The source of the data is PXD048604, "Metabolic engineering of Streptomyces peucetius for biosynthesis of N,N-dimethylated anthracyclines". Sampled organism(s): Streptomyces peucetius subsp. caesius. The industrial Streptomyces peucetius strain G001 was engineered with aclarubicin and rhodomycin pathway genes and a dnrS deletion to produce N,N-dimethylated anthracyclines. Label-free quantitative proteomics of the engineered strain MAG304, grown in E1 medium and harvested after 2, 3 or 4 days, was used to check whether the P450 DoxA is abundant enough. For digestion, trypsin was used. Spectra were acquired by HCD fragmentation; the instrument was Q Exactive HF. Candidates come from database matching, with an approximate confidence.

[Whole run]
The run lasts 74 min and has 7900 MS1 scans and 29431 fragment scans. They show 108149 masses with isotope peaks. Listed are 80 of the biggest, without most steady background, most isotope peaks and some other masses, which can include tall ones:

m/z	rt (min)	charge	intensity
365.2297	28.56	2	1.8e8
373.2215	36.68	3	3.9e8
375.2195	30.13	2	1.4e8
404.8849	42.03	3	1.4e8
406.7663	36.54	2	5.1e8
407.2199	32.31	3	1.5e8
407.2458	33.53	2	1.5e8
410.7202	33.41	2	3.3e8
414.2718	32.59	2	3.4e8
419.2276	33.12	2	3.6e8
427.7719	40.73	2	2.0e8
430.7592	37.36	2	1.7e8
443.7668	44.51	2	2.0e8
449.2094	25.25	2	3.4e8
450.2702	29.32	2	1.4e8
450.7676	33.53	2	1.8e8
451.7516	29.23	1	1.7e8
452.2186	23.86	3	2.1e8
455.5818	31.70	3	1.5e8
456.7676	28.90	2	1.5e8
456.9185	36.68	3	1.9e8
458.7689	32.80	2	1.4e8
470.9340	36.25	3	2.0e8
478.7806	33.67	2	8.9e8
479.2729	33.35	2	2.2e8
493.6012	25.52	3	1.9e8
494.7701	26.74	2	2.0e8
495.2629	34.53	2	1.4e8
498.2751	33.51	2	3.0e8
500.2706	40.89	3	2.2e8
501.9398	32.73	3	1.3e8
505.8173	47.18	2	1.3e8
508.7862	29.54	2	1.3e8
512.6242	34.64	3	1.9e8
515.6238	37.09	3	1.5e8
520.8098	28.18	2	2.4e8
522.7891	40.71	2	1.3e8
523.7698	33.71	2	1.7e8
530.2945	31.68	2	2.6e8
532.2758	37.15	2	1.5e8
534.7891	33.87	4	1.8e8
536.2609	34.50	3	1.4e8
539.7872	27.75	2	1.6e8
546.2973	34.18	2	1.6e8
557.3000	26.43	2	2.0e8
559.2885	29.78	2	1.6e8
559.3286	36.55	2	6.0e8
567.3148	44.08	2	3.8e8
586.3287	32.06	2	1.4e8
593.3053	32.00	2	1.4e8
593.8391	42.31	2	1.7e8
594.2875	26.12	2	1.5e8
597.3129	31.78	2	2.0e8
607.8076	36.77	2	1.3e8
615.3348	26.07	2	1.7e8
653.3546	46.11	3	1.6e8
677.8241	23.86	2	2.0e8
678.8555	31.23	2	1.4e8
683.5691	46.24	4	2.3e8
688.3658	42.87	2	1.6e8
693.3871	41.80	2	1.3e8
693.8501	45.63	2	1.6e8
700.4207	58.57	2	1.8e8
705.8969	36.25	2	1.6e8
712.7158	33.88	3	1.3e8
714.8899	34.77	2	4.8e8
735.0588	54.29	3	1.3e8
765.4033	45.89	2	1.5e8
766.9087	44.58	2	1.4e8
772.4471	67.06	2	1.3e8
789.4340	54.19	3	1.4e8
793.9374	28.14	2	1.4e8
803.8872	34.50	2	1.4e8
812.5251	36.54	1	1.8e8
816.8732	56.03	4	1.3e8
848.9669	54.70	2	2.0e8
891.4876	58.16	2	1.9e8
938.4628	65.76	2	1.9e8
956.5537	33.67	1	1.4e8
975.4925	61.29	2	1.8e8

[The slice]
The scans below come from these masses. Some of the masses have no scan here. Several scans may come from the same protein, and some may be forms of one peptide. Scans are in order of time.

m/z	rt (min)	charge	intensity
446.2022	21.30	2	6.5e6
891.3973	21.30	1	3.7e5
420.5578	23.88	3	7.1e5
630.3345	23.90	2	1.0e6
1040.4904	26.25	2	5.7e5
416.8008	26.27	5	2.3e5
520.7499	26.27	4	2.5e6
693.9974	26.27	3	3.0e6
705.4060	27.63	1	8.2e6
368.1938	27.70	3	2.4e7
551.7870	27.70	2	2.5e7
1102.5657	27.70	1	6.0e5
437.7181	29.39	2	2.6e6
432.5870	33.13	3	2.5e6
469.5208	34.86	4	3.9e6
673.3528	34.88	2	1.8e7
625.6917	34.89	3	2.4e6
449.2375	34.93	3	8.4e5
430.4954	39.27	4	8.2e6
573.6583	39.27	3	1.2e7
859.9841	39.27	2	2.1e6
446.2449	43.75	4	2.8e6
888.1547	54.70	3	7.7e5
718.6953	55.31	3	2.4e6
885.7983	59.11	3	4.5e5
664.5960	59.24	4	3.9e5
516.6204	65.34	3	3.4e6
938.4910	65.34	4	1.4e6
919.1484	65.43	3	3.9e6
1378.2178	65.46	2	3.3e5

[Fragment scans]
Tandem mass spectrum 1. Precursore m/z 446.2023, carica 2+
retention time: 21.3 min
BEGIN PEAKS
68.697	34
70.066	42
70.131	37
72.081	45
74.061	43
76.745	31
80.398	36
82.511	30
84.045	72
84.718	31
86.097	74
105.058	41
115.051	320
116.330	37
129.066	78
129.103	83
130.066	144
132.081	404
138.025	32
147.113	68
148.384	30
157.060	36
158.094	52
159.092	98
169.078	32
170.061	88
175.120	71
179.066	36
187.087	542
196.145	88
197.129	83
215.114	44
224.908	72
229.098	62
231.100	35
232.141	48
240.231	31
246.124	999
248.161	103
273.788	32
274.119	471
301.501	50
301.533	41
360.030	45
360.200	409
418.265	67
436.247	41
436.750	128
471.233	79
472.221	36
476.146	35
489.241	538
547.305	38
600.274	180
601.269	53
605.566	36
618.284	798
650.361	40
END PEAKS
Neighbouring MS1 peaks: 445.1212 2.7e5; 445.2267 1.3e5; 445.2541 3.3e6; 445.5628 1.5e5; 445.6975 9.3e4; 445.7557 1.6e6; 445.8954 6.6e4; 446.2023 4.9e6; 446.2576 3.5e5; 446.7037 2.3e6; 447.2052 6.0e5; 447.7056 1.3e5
Matched peaks: 175.120 y1 | 232.141 y2 | 360.200 y4 | 489.241 y5 | 618.284 y6 | 274.119 b2 | 158.094 y1-NH3 | 215.114 y2-NH3 | 471.233 y5-H2O | 472.221 y5-NH3 | 600.274 y6-H2O | 246.124 a2 | 129.066 int(GA) | 84.045 Imm-E-H2O | 159.092 Imm-W
Leading candidate: SWEEGAGR
ID confidence: 0.99

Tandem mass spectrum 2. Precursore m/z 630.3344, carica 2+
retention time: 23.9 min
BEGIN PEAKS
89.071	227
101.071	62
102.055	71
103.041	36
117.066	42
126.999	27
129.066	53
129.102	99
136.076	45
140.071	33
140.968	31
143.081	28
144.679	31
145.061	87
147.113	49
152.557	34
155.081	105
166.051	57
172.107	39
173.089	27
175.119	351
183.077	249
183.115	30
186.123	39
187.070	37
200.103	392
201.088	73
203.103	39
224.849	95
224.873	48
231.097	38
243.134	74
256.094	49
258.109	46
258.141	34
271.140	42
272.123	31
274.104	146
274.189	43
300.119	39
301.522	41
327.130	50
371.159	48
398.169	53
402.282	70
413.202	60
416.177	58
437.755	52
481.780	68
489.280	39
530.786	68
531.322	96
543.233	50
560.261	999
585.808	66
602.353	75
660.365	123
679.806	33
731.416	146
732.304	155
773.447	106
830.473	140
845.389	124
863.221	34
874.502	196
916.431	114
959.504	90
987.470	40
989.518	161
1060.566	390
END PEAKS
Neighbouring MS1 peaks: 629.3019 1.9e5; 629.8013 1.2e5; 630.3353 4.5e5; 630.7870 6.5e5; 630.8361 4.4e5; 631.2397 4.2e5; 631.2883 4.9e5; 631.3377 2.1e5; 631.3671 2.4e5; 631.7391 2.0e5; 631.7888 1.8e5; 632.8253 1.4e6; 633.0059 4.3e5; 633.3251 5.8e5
Matched peaks: 175.119 y1 | 274.189 y2 | 402.282 y3 | 531.322 y4 | 660.365 y5 | 773.447 y6 | 874.502 y7 | 437.755 y7²⁺ | 989.518 y8 | 1060.566 y9 | 530.786 y9²⁺ | 200.103 b2 | 271.140 b3 | 585.808 y10-H2O²⁺ | 183.077 b2-NH3 | 172.107 a2 | 416.177 int(QADT) | 101.071 Imm-Q | 102.055 Imm-E
Leading candidate: AQADTLEEKVR
ID confidence: 0.99

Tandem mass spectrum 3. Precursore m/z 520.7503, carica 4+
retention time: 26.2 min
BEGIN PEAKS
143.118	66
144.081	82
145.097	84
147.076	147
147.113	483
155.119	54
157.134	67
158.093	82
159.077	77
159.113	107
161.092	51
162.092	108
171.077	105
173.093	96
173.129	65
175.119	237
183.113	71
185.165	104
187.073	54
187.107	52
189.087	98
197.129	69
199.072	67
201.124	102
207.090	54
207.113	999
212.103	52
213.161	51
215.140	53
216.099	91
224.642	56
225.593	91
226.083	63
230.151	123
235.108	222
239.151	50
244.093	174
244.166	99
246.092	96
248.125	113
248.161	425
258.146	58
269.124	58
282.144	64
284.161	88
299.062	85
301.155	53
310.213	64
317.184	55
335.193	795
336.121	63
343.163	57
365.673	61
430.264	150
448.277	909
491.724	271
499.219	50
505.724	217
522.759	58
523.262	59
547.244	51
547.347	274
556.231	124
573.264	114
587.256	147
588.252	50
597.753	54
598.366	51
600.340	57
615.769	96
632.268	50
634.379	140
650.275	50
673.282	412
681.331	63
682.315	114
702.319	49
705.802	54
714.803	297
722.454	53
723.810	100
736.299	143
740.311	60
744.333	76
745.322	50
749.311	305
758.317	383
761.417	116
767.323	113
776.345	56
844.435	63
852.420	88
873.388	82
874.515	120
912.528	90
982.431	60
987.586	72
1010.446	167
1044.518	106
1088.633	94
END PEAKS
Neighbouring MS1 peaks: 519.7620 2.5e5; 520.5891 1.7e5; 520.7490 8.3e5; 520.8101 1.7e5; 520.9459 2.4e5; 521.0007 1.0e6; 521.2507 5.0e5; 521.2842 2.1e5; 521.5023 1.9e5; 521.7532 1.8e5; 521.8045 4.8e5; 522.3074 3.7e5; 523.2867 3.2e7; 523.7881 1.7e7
Matched peaks: 147.113 y1 | 248.161 y2 | 335.193 y3 | 448.277 y4 | 224.642 y4²⁺ | 547.347 y5 | 634.379 y6 | 235.108 b2 | 873.388 b7 | 1010.446 b8 | 505.724 b8²⁺ | 587.256 b9²⁺ | 615.769 b10²⁺ | 673.282 b11²⁺ | 723.810 b12²⁺ | 767.323 b13²⁺ | 230.151 y2-H2O | 317.184 y3-H2O | 430.264 y4-H2O | 714.803 b12-H2O²⁺ | 758.317 b13-H2O²⁺ | 207.113 a2 | 159.113 int(SV-CO) | 161.092 int(TS-CO) | 171.077 int(TS-H2O) | 173.129 int(LS-CO) | 183.113 int(LS-H2O) | 185.165 int(VL-CO) | 187.107 int(SV) | 189.087 int(TS) | 201.124 int(LS) | 213.161 int(VL) | 336.121 int(YGD)
Leading candidate: SFESHREHYGDTSVLSTK
ID confidence: 0.99

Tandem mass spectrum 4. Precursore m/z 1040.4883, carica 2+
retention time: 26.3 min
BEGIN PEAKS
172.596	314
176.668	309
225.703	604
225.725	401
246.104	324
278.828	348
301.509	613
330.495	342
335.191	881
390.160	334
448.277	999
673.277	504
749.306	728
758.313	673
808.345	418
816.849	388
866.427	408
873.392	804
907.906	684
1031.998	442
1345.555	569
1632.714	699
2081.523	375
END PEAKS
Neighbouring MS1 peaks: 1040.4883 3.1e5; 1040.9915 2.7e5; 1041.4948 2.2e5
Same neutral mass as scan 3, at another charge and at about the same time. Shared peaks include scan 3's b7, b11²⁺, y3 and y4.
Matched peaks: 335.191 y3 | 448.277 y4 | 873.392 b7 | 1345.555 b11 | 673.277 b11²⁺ | 1632.714 b14 | 816.849 b14²⁺ | 758.313 b13-H2O²⁺ | 808.345 b14-NH3²⁺ | 907.906 b16-H2O²⁺
Leading candidate: SFESHREHYGDTSVLSTK
ID confidence: 0.60

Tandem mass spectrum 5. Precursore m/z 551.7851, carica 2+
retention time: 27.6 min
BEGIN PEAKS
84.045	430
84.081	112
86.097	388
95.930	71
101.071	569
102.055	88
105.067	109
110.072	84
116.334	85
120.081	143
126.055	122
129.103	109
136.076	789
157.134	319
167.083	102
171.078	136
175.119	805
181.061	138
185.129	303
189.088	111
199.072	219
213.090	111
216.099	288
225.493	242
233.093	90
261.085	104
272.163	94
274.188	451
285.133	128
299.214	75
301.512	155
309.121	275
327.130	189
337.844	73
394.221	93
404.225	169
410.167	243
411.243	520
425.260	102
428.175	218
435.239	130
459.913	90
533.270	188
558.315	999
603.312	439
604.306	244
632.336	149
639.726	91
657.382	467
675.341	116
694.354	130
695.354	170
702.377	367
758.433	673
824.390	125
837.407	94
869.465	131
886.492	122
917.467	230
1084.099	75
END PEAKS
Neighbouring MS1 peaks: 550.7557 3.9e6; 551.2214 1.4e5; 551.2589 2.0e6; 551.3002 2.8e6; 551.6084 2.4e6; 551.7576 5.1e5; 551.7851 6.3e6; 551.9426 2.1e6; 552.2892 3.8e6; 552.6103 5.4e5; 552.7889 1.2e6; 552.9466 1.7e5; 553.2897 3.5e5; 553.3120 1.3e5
Matched peaks: 175.119 y1 | 274.188 y2 | 411.243 y3 | 558.315 y4 | 657.382 y5 | 758.433 y6 | 886.492 y7 | 394.221 y3-NH3 | 869.465 y7-NH3 | 435.239 y7-NH3²⁺ | 199.072 b2-H2O | 327.130 b3-H2O | 428.175 b4-H2O | 102.055 a1 | 189.088 a2 | 84.045 Imm-E-H2O | 101.071 Imm-Q | 110.072 Imm-H | 120.081 Imm-F
Leading candidate: ESQTVFHVR
ID confidence: 0.99

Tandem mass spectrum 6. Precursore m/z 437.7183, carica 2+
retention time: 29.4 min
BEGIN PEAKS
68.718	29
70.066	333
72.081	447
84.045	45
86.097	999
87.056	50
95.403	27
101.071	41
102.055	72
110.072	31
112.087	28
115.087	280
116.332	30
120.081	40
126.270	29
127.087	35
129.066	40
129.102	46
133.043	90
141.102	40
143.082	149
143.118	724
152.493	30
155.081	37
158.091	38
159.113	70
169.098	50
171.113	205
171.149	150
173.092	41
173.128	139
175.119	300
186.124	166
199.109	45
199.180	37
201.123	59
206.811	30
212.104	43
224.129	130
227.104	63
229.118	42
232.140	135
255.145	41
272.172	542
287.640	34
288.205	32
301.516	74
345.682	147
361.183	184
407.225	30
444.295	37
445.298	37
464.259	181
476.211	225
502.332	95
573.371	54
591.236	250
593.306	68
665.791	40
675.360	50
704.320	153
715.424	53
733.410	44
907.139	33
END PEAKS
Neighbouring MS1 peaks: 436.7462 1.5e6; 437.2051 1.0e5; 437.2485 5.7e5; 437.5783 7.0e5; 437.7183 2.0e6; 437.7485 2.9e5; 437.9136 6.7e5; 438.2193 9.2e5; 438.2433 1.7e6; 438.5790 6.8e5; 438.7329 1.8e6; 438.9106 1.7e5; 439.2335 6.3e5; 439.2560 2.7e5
Matched peaks: 175.119 y1 | 232.140 y2 | 361.183 y3 | 476.211 y4 | 591.236 y5 | 704.320 y6 | 171.113 b2 | 158.091 y1-NH3 | 143.118 a2 | 201.123 int(LD-CO) | 229.118 int(LD) | 84.045 Imm-E-H2O | 86.097 Imm-L/I | 102.055 Imm-E | 112.087 Imm-R-NH3
Leading candidate: GLLDDEGR
ID confidence: 0.99

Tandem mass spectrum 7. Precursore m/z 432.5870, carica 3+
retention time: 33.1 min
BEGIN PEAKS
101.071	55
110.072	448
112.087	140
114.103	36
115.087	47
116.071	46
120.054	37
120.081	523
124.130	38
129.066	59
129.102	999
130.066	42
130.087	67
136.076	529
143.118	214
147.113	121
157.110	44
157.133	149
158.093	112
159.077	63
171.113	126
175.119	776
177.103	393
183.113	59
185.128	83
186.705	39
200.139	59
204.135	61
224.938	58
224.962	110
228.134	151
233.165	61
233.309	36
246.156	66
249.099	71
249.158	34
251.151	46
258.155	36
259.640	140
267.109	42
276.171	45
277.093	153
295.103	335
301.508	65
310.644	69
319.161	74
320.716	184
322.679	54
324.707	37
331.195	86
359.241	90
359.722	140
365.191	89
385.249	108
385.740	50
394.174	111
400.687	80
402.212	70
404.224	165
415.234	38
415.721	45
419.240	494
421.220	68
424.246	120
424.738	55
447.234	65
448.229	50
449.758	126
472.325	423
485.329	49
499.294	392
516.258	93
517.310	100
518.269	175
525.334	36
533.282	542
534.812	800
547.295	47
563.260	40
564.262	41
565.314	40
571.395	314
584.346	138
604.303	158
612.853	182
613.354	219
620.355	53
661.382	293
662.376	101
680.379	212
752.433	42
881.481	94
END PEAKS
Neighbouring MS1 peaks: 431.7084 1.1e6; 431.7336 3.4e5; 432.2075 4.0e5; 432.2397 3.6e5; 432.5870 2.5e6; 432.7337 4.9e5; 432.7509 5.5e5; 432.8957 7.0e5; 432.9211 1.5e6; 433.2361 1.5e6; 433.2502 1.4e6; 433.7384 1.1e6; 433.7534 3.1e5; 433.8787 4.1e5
Matched peaks: 175.119 y1 | 320.716 y5²⁺ | 449.758 y7²⁺ | 499.294 y8²⁺ | 534.812 y9²⁺ | 584.346 y10²⁺ | 612.853 y11²⁺ | 129.066 b2 | 228.134 b3 | 157.110 y1-H2O | 158.093 y1-NH3 | 881.481 y7-NH3 | 101.071 a2 | 200.139 a3 | 112.087 Imm-R-NH3 | 613.354 y11²⁺ 13C
Leading candidate: AGVAVEEVRPLR
ID confidence: 0.99

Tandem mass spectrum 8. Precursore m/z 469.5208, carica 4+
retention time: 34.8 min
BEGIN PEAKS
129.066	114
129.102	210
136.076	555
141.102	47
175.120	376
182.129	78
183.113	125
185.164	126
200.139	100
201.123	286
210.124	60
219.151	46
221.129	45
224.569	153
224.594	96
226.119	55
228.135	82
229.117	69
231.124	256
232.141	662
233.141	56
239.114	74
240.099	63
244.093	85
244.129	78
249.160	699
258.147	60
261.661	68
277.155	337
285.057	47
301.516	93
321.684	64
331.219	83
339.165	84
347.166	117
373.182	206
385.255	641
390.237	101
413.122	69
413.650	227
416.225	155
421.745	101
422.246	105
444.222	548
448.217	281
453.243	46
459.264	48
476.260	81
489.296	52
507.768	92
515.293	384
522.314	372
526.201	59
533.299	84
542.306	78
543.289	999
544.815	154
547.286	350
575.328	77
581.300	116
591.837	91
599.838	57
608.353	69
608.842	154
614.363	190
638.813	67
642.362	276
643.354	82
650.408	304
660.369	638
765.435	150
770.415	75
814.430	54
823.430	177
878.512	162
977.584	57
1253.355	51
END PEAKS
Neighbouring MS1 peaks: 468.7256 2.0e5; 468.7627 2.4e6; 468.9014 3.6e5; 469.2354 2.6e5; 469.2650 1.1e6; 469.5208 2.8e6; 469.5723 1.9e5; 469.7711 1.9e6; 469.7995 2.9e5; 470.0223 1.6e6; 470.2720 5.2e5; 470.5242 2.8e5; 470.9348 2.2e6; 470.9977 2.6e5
Matched peaks: 175.120 y1 | 385.255 y3 | 522.314 y4 | 261.661 y4²⁺ | 650.408 y5 | 765.435 y6 | 878.512 y7 | 977.584 y8 | 489.296 y8²⁺ | 373.182 b3 | 444.222 b4 | 543.289 b5 | 642.362 b6 | 321.684 b6²⁺ | 770.415 b7 | 544.815 y9-NH3²⁺ | 608.353 y10-H2O²⁺ | 608.842 y10-NH3²⁺ | 416.225 a4 | 515.293 a5 | 614.363 a6
Leading candidate: RSEAVVQQVLDKHPIR
ID confidence: 0.99
Protein: 3-hydroxybutyryl-CoA dehydrogenase (OGH68_06625, A0ABY6I5A2)

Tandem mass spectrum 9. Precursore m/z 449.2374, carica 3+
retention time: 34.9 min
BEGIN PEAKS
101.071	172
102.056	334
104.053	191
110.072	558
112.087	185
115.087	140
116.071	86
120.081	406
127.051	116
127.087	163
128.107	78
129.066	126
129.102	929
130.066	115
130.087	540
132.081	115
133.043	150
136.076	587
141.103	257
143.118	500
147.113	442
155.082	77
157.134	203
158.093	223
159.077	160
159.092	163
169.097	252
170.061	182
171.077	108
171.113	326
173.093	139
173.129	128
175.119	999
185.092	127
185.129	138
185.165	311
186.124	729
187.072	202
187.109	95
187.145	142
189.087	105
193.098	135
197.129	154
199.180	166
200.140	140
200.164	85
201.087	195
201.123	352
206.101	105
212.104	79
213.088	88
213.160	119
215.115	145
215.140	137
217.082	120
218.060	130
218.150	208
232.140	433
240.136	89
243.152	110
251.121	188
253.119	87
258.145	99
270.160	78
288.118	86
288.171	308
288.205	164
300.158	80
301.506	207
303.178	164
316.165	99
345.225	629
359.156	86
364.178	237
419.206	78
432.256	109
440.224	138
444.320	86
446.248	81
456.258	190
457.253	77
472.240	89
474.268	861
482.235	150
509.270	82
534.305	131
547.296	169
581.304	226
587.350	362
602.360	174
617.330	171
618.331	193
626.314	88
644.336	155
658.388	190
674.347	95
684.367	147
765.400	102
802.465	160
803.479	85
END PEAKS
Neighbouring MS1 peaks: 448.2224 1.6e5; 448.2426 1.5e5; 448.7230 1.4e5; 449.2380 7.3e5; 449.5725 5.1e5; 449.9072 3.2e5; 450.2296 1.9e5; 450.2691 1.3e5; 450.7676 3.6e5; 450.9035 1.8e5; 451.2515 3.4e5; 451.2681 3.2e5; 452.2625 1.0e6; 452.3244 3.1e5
Matched peaks: 175.119 y1 | 232.140 y2 | 345.225 y3 | 474.268 y4 | 587.350 y5 | 658.388 y6 | 171.113 b2 | 300.158 b3 | 158.093 y1-NH3 | 215.115 y2-NH3 | 456.258 y4-H2O | 143.118 a2 | 288.118 int(TGE) | 359.156 int(TGEA) | 102.056 Imm-E | 112.087 Imm-R-NH3
Leading candidate: VAETTGEALEIGR
ID confidence: 0.99
Protein: 3-hydroxybutyryl-CoA dehydrogenase (OGH68_06625, A0ABY6I5A2)

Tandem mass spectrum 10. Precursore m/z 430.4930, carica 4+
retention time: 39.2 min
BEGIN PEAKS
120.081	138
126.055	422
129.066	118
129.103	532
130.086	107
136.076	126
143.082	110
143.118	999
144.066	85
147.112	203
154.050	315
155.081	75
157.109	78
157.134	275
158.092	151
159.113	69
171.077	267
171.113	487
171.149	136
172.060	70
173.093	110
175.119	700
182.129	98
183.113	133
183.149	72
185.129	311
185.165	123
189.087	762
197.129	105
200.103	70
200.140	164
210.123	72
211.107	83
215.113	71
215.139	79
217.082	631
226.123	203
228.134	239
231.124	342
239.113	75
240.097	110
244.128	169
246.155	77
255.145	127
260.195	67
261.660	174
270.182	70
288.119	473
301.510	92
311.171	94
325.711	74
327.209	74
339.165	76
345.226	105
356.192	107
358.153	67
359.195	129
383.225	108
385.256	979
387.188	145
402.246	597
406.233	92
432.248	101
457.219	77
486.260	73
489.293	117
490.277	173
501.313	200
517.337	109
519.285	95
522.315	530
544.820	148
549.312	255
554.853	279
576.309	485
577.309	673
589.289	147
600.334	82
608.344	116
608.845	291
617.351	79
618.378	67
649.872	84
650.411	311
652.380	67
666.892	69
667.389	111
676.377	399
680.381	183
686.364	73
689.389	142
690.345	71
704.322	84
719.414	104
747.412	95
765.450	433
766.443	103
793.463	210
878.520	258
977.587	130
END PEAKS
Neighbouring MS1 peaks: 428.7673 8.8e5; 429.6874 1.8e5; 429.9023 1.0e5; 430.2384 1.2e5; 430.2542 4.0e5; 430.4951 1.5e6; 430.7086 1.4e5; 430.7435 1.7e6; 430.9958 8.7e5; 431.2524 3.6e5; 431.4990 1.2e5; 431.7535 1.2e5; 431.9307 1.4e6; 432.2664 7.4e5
Relative to scan 8, the neutral mass is about 156.11 Da lighter. Recurring here: scan 8's y1, y3, y4, y4²⁺, y5, y7, y8 and y8²⁺. Moved by the same mass: that scan's b4 to 288.119 (b3 here), b5 to 387.188 (b4 here), b6 to 486.260 (b5 here).
Matched peaks: 175.119 y1 | 385.256 y3 | 522.315 y4 | 261.660 y4²⁺ | 650.411 y5 | 325.711 y5²⁺ | 383.225 y6²⁺ | 878.520 y7 | 977.587 y8 | 489.293 y8²⁺ | 617.351 y10²⁺ | 666.892 y11²⁺ | 217.082 b2 | 288.119 b3 | 387.188 b4 | 486.260 b5 | 157.109 y1-H2O | 158.092 y1-NH3 | 544.820 y9-NH3²⁺ | 608.344 y10-H2O²⁺ | 608.845 y10-NH3²⁺ | 189.087 a2 | 359.195 a4 | 270.182 int(AVV) | 356.192 int(VQQ) | 667.389 y11²⁺ 13C
Leading candidate: SEAVVQQVLDKHPIR
ID confidence: 0.90
Protein: 3-hydroxybutyryl-CoA dehydrogenase (OGH68_06625, A0ABY6I5A2)

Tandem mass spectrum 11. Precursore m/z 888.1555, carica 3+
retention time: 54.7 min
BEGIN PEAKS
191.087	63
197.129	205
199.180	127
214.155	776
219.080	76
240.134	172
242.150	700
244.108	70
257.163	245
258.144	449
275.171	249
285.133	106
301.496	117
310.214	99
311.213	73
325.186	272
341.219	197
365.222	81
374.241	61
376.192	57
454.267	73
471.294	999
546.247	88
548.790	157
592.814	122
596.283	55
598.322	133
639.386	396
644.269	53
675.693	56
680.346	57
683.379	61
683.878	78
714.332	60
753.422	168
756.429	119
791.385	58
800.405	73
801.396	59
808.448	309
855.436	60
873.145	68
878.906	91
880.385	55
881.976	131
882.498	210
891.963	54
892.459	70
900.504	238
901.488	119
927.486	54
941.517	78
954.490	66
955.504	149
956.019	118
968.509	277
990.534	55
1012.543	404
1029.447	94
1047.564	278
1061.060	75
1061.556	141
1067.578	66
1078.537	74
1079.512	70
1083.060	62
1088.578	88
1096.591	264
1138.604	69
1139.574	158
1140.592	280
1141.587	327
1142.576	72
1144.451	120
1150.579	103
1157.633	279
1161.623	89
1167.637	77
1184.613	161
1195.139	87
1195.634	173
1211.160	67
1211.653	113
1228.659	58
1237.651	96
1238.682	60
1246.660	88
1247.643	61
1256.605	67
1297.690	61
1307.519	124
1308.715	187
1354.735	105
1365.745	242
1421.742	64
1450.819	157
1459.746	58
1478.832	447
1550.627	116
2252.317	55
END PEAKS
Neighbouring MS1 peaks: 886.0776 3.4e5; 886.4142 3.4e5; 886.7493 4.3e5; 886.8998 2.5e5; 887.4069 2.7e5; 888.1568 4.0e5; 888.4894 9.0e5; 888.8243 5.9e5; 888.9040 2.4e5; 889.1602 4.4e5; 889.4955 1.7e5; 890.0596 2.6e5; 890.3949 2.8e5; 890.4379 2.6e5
Matched peaks: 275.171 y2 | 374.241 y3 | 471.294 y4 | 639.386 y6 | 753.422 y7 | 900.504 y8 | 1047.564 y9 | 1184.613 y10 | 592.814 y10²⁺ | 1297.690 y11 | 1354.735 y12 | 1161.623 y21²⁺ | 1211.160 y22²⁺ | 1246.660 y23²⁺ | 242.150 b2 | 341.219 b3 | 756.429 b7 | 968.509 b9 | 1096.591 b10 | 548.790 b10²⁺ | 1195.634 b11 | 598.322 b11²⁺ | 1308.715 b12 | 1365.745 b13 | 683.379 b13²⁺ | 1478.832 b14 | 808.448 b15²⁺ | 881.976 b16²⁺ | 955.504 b17²⁺ | 1012.543 b18²⁺ | 1061.060 b19²⁺ | 257.163 y2-H2O | 258.144 y2-NH3 | 454.267 y4-NH3 | 1237.651 y23-H2O²⁺ | 214.155 a2 | 197.129 int(PV) | 285.133 int(HF) | 325.186 int(PVQ) | 546.247 int(HFFN) | 683.878 b13²⁺ 13C | 1061.556 b19²⁺ 13C | 1211.653 y22²⁺ 13C
Leading candidate: [Carbamidomethyl]-LAVATSRPDQVIGIHFFNPAPVQK
ID confidence: 0.60
Protein: 3-hydroxybutyryl-CoA dehydrogenase (OGH68_06625, A0ABY6I5A2), if the peptide is right

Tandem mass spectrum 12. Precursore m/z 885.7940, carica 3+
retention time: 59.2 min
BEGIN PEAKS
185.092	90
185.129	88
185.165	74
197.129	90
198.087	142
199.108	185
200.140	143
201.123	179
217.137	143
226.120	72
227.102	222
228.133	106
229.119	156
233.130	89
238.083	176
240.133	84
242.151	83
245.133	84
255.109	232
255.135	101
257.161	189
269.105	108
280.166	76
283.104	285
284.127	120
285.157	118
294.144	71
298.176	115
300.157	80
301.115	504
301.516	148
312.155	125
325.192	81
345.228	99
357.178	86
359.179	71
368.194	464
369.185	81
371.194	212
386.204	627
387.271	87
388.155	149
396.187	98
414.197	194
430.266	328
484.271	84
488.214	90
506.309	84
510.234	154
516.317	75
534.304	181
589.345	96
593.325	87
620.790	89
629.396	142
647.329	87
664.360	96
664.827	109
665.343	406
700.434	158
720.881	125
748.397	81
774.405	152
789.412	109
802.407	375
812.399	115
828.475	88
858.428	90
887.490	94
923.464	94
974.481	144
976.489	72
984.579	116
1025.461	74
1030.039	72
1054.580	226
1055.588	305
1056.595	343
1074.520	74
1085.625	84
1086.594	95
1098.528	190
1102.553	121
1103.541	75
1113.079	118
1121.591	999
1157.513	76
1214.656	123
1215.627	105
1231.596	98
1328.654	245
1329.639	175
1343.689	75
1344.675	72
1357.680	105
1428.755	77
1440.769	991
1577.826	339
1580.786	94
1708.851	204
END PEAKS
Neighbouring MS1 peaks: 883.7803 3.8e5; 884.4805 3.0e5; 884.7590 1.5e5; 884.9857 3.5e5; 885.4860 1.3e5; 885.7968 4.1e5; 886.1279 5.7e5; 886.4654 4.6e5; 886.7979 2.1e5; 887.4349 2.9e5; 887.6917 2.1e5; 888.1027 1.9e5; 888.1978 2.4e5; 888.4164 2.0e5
Matched peaks: 387.271 y3 | 516.317 y4 | 629.396 y5 | 700.434 y6 | 984.579 y9 | 1085.625 y10 | 1214.656 y11 | 1440.769 y13 | 720.881 y13²⁺ | 1577.826 y14 | 789.412 y14²⁺ | 1708.851 y15 | 923.464 y16²⁺ | 1121.591 y20²⁺ | 301.115 b4 | 414.197 b5 | 534.304 y10-H2O²⁺ | 1113.079 y20-NH3²⁺ | 283.104 b4-H2O | 396.187 b5-H2O | 386.204 a5 | 228.133 int(GGI) | 280.166 int(IPS-H2O) | 285.157 int(VGQ) | 298.176 int(IPS) | 665.343 int(PSLVHM)
Leading candidate: EGGGIPSLVHMHPEETVGQAIEVLR
ID confidence: 0.99

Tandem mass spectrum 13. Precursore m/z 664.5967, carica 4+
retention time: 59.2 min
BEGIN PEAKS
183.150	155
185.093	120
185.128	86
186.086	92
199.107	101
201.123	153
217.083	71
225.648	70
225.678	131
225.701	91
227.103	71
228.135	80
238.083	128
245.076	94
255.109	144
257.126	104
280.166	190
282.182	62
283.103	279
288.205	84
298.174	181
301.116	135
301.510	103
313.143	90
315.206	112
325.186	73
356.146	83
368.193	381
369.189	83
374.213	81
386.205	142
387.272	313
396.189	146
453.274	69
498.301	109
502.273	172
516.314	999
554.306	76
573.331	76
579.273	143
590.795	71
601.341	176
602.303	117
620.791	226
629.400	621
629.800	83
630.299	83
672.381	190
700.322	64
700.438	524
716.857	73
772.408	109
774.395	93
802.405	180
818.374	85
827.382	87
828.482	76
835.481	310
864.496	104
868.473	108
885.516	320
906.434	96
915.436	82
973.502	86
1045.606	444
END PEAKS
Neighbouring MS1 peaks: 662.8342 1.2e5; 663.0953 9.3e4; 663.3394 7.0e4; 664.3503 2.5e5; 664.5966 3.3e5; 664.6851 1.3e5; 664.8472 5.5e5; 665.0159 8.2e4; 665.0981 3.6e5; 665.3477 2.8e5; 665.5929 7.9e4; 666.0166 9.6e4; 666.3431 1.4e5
Same neutral mass as scan 12, at another charge and at about the same time. Shared peaks include that scan's b4, y3, y4, y5 and y6.
Matched peaks: 288.205 y2 | 387.272 y3 | 516.314 y4 | 629.400 y5 | 315.206 y5²⁺ | 700.438 y6 | 885.516 y8 | 301.116 b4 | 498.301 y4-H2O | 283.103 b4-H2O | 396.189 b5-H2O | 827.382 b16-H2O²⁺ | 228.135 int(GGI) | 257.126 int(GQA) | 325.186 int(GGIP) | 356.146 int(PEE) | 386.205 int(TVGQ)
Leading candidate: EGGGIPSLVHMHPEETVGQAIEVLR
ID confidence: 0.90

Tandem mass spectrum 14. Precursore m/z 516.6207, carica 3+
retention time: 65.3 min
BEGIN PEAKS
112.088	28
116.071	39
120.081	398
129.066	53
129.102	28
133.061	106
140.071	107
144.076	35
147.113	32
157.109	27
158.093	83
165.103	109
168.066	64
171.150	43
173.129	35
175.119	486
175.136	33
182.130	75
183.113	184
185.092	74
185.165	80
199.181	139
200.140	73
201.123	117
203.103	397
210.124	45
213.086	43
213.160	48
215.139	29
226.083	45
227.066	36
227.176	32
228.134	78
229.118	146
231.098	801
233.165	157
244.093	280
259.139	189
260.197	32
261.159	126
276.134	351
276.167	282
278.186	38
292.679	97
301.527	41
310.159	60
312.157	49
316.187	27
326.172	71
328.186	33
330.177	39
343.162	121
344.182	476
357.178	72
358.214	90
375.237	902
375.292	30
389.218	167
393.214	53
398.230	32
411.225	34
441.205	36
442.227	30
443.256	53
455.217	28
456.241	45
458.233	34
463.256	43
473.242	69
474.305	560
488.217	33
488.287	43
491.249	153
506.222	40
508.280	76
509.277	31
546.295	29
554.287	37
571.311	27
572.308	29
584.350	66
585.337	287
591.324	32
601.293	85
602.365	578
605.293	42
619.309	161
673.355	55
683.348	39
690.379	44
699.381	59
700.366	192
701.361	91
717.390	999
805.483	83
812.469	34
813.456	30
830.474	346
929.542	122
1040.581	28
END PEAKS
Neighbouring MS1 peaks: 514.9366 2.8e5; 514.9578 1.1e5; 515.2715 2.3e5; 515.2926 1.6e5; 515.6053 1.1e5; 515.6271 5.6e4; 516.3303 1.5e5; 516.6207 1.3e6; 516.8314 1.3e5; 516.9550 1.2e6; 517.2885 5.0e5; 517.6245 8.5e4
Matched peaks: 175.119 y1 | 276.167 y2 | 375.237 y3 | 474.305 y4 | 602.365 y5 | 717.390 y6 | 830.474 y7 | 929.542 y8 | 231.098 b2 | 344.182 b3 | 491.249 b4 | 619.309 b5 | 157.109 y1-H2O | 158.093 y1-NH3 | 259.139 y2-NH3 | 584.350 y5-H2O | 585.337 y5-NH3 | 292.679 y5-H2O²⁺ | 699.381 y6-H2O | 812.469 y7-H2O | 1040.581 y9-NH3 | 213.086 b2-H2O | 326.172 b3-H2O | 473.242 b4-H2O | 601.293 b5-H2O | 700.366 b6-H2O | 813.456 b7-H2O | 203.103 a2 | 316.187 a3 | 463.256 a4 | 173.129 int(VT-CO) | 183.113 int(VT-H2O) | 185.165 int(VL-CO) | 200.140 int(QV-CO) | 201.123 int(VT) | 213.160 int(VL) | 228.134 int(QV) | 229.118 int(LD) | 233.165 int(IF-CO) | 244.093 int(DQ) | 261.159 int(IF) | 276.134 int(FQ) | 328.186 int(VLD) | 343.162 int(DQV) | 357.178 int(LDQ) | 389.218 int(IFQ) | 442.227 int(DQVV) | 488.287 int(IFQV) | 112.088 Imm-R-NH3 | 120.081 Imm-F
Leading candidate: TEIFQVLDQVVTR
ID confidence: 0.99
Protein: 3-hydroxybutyryl-CoA dehydrogenase (OGH68_06625, A0ABY6I5A2)

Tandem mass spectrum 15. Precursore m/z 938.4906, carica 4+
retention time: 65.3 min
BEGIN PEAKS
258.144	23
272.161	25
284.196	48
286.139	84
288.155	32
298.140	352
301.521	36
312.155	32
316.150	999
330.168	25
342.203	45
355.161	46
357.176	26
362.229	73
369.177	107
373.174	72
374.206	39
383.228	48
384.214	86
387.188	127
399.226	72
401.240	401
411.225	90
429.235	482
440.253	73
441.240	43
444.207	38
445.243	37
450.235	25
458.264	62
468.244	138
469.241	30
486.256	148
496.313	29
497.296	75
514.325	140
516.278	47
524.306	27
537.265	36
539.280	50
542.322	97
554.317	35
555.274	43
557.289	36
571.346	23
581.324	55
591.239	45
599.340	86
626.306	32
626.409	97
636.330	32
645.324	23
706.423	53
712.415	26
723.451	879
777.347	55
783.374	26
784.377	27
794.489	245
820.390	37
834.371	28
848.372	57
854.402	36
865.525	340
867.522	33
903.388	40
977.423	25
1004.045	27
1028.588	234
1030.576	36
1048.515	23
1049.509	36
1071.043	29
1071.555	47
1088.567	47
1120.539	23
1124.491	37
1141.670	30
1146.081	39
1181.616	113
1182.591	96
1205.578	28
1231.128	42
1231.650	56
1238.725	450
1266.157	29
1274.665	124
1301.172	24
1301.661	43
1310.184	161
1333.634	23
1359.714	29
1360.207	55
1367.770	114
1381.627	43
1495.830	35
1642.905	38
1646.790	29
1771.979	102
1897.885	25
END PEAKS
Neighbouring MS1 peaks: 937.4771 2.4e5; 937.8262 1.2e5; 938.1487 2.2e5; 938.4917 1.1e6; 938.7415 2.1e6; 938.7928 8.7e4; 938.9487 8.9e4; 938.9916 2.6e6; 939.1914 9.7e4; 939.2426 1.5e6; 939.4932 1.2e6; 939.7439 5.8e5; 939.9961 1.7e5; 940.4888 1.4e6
Matched peaks: none made
Leading candidate: unidentified

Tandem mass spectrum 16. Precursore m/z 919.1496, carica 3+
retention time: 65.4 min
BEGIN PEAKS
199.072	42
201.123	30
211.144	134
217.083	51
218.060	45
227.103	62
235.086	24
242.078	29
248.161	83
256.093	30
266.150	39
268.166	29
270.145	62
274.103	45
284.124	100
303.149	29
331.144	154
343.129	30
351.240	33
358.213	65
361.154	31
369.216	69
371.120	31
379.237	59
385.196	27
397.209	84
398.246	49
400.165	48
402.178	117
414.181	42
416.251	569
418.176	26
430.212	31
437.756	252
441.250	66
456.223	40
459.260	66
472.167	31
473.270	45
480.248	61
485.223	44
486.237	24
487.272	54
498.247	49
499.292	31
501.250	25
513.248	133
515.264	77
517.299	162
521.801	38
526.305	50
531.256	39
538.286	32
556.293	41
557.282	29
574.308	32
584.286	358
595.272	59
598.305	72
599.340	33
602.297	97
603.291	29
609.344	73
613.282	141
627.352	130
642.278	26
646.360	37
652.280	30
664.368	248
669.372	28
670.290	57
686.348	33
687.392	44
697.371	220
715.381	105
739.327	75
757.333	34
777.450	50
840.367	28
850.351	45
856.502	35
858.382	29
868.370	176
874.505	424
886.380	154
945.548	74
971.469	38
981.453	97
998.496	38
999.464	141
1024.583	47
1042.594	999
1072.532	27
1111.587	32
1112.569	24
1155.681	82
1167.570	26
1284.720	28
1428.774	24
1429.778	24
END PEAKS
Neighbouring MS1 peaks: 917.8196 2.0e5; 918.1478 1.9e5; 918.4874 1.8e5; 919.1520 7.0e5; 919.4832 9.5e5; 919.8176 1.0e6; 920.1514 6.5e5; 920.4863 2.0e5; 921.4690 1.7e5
Matched peaks: 248.161 y2 | 416.251 y4 | 517.299 y5 | 664.368 y6 | 777.450 y7 | 874.505 y8 | 437.756 y8²⁺ | 945.548 y9 | 473.270 y9²⁺ | 1042.594 y10 | 521.801 y10²⁺ | 1155.681 y11 | 1284.720 y12 | 1428.774 y14 | 201.123 b2 | 361.154 b3 | 418.176 b4 | 531.256 b5 | 602.297 b6 | 715.381 b7 | 998.496 b10 | 1111.587 b11 | 499.292 y5-H2O | 646.360 y6-H2O | 1024.583 y10-H2O | 400.165 b4-H2O | 513.248 b5-H2O | 584.286 b6-H2O | 697.371 b7-H2O | 199.072 int(TD-H2O) | 211.144 int(LP) | 217.083 int(TD) | 218.060 int(C[Carbamidomethyl]G) | 227.103 int(PE) | 256.093 int(TDG-H2O) | 266.150 int(PAP) | 270.145 int(TPA) | 274.103 int(TDG) | 284.124 int(PEG) | 331.144 int(C[Carbamidomethyl]GL) | 358.213 int(PIF) | 379.237 int(LPAP) | 397.209 int(LPEG) | 402.178 int(C[Carbamidomethyl]GLA) | 430.212 int(VC[Carbamidomethyl]GL) | 459.260 int(PIFT) | 526.305 int(PAPIF) | 613.282 int(PEGLTD) | 627.352 int(PAPIFT) | 1429.778 y14 13C
Leading candidate: TVC[Carbamidomethyl]GLALPEGLTDGSELPAPIFTPATK
ID confidence: 0.99

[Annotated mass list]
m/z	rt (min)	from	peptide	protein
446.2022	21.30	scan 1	SWEEGAGR	-
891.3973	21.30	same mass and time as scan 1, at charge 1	SWEEGAGR	-
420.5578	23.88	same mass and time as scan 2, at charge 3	AQADTLEEKVR	-
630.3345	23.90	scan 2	AQADTLEEKVR	-
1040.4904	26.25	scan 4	SFESHREHYGDTSVLSTK (uncertain)	-
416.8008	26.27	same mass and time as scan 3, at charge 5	SFESHREHYGDTSVLSTK	-
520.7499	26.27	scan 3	SFESHREHYGDTSVLSTK	-
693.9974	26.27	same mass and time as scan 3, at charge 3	SFESHREHYGDTSVLSTK	-
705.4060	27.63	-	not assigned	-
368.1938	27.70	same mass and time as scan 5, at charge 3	ESQTVFHVR	-
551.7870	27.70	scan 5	ESQTVFHVR	-
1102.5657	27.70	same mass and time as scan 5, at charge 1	ESQTVFHVR	-
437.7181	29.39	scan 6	GLLDDEGR	-
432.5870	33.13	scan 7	AGVAVEEVRPLR	-
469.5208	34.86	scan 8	RSEAVVQQVLDKHPIR	3-hydroxybutyryl-CoA dehydrogenase (A0ABY6I5A2)
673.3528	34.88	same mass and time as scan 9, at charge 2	VAETTGEALEIGR	3-hydroxybutyryl-CoA dehydrogenase (A0ABY6I5A2)
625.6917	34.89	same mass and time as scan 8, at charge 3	RSEAVVQQVLDKHPIR	3-hydroxybutyryl-CoA dehydrogenase (A0ABY6I5A2)
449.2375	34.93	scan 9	VAETTGEALEIGR	3-hydroxybutyryl-CoA dehydrogenase (A0ABY6I5A2)
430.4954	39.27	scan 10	SEAVVQQVLDKHPIR	3-hydroxybutyryl-CoA dehydrogenase (A0ABY6I5A2)
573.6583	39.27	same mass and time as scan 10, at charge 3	SEAVVQQVLDKHPIR	3-hydroxybutyryl-CoA dehydrogenase (A0ABY6I5A2)
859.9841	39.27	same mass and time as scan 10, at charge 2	SEAVVQQVLDKHPIR	3-hydroxybutyryl-CoA dehydrogenase (A0ABY6I5A2)
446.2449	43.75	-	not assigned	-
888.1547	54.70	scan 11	[Carbamidomethyl]-LAVATSRPDQVIGIHFFNPAPVQK (uncertain)	3-hydroxybutyryl-CoA dehydrogenase (A0ABY6I5A2), if the peptide is right
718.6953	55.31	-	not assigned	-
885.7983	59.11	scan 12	EGGGIPSLVHMHPEETVGQAIEVLR	-
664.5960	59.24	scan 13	EGGGIPSLVHMHPEETVGQAIEVLR	-
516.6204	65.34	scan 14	TEIFQVLDQVVTR	3-hydroxybutyryl-CoA dehydrogenase (A0ABY6I5A2)
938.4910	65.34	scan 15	not assigned	-
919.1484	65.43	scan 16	TVC[Carbamidomethyl]GLALPEGLTDGSELPAPIFTPATK	-
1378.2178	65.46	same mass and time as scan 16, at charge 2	TVC[Carbamidomethyl]GLALPEGLTDGSELPAPIFTPATK	-

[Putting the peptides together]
- Scans 8, 9, 10 and 14: 4 peptides of 3-hydroxybutyryl-CoA dehydrogenase (OGH68_06625, A0ABY6I5A2). These scans cover residues 32-44, 99-111 and 168-183 of its 286 residues. Scan 11 may belong here too.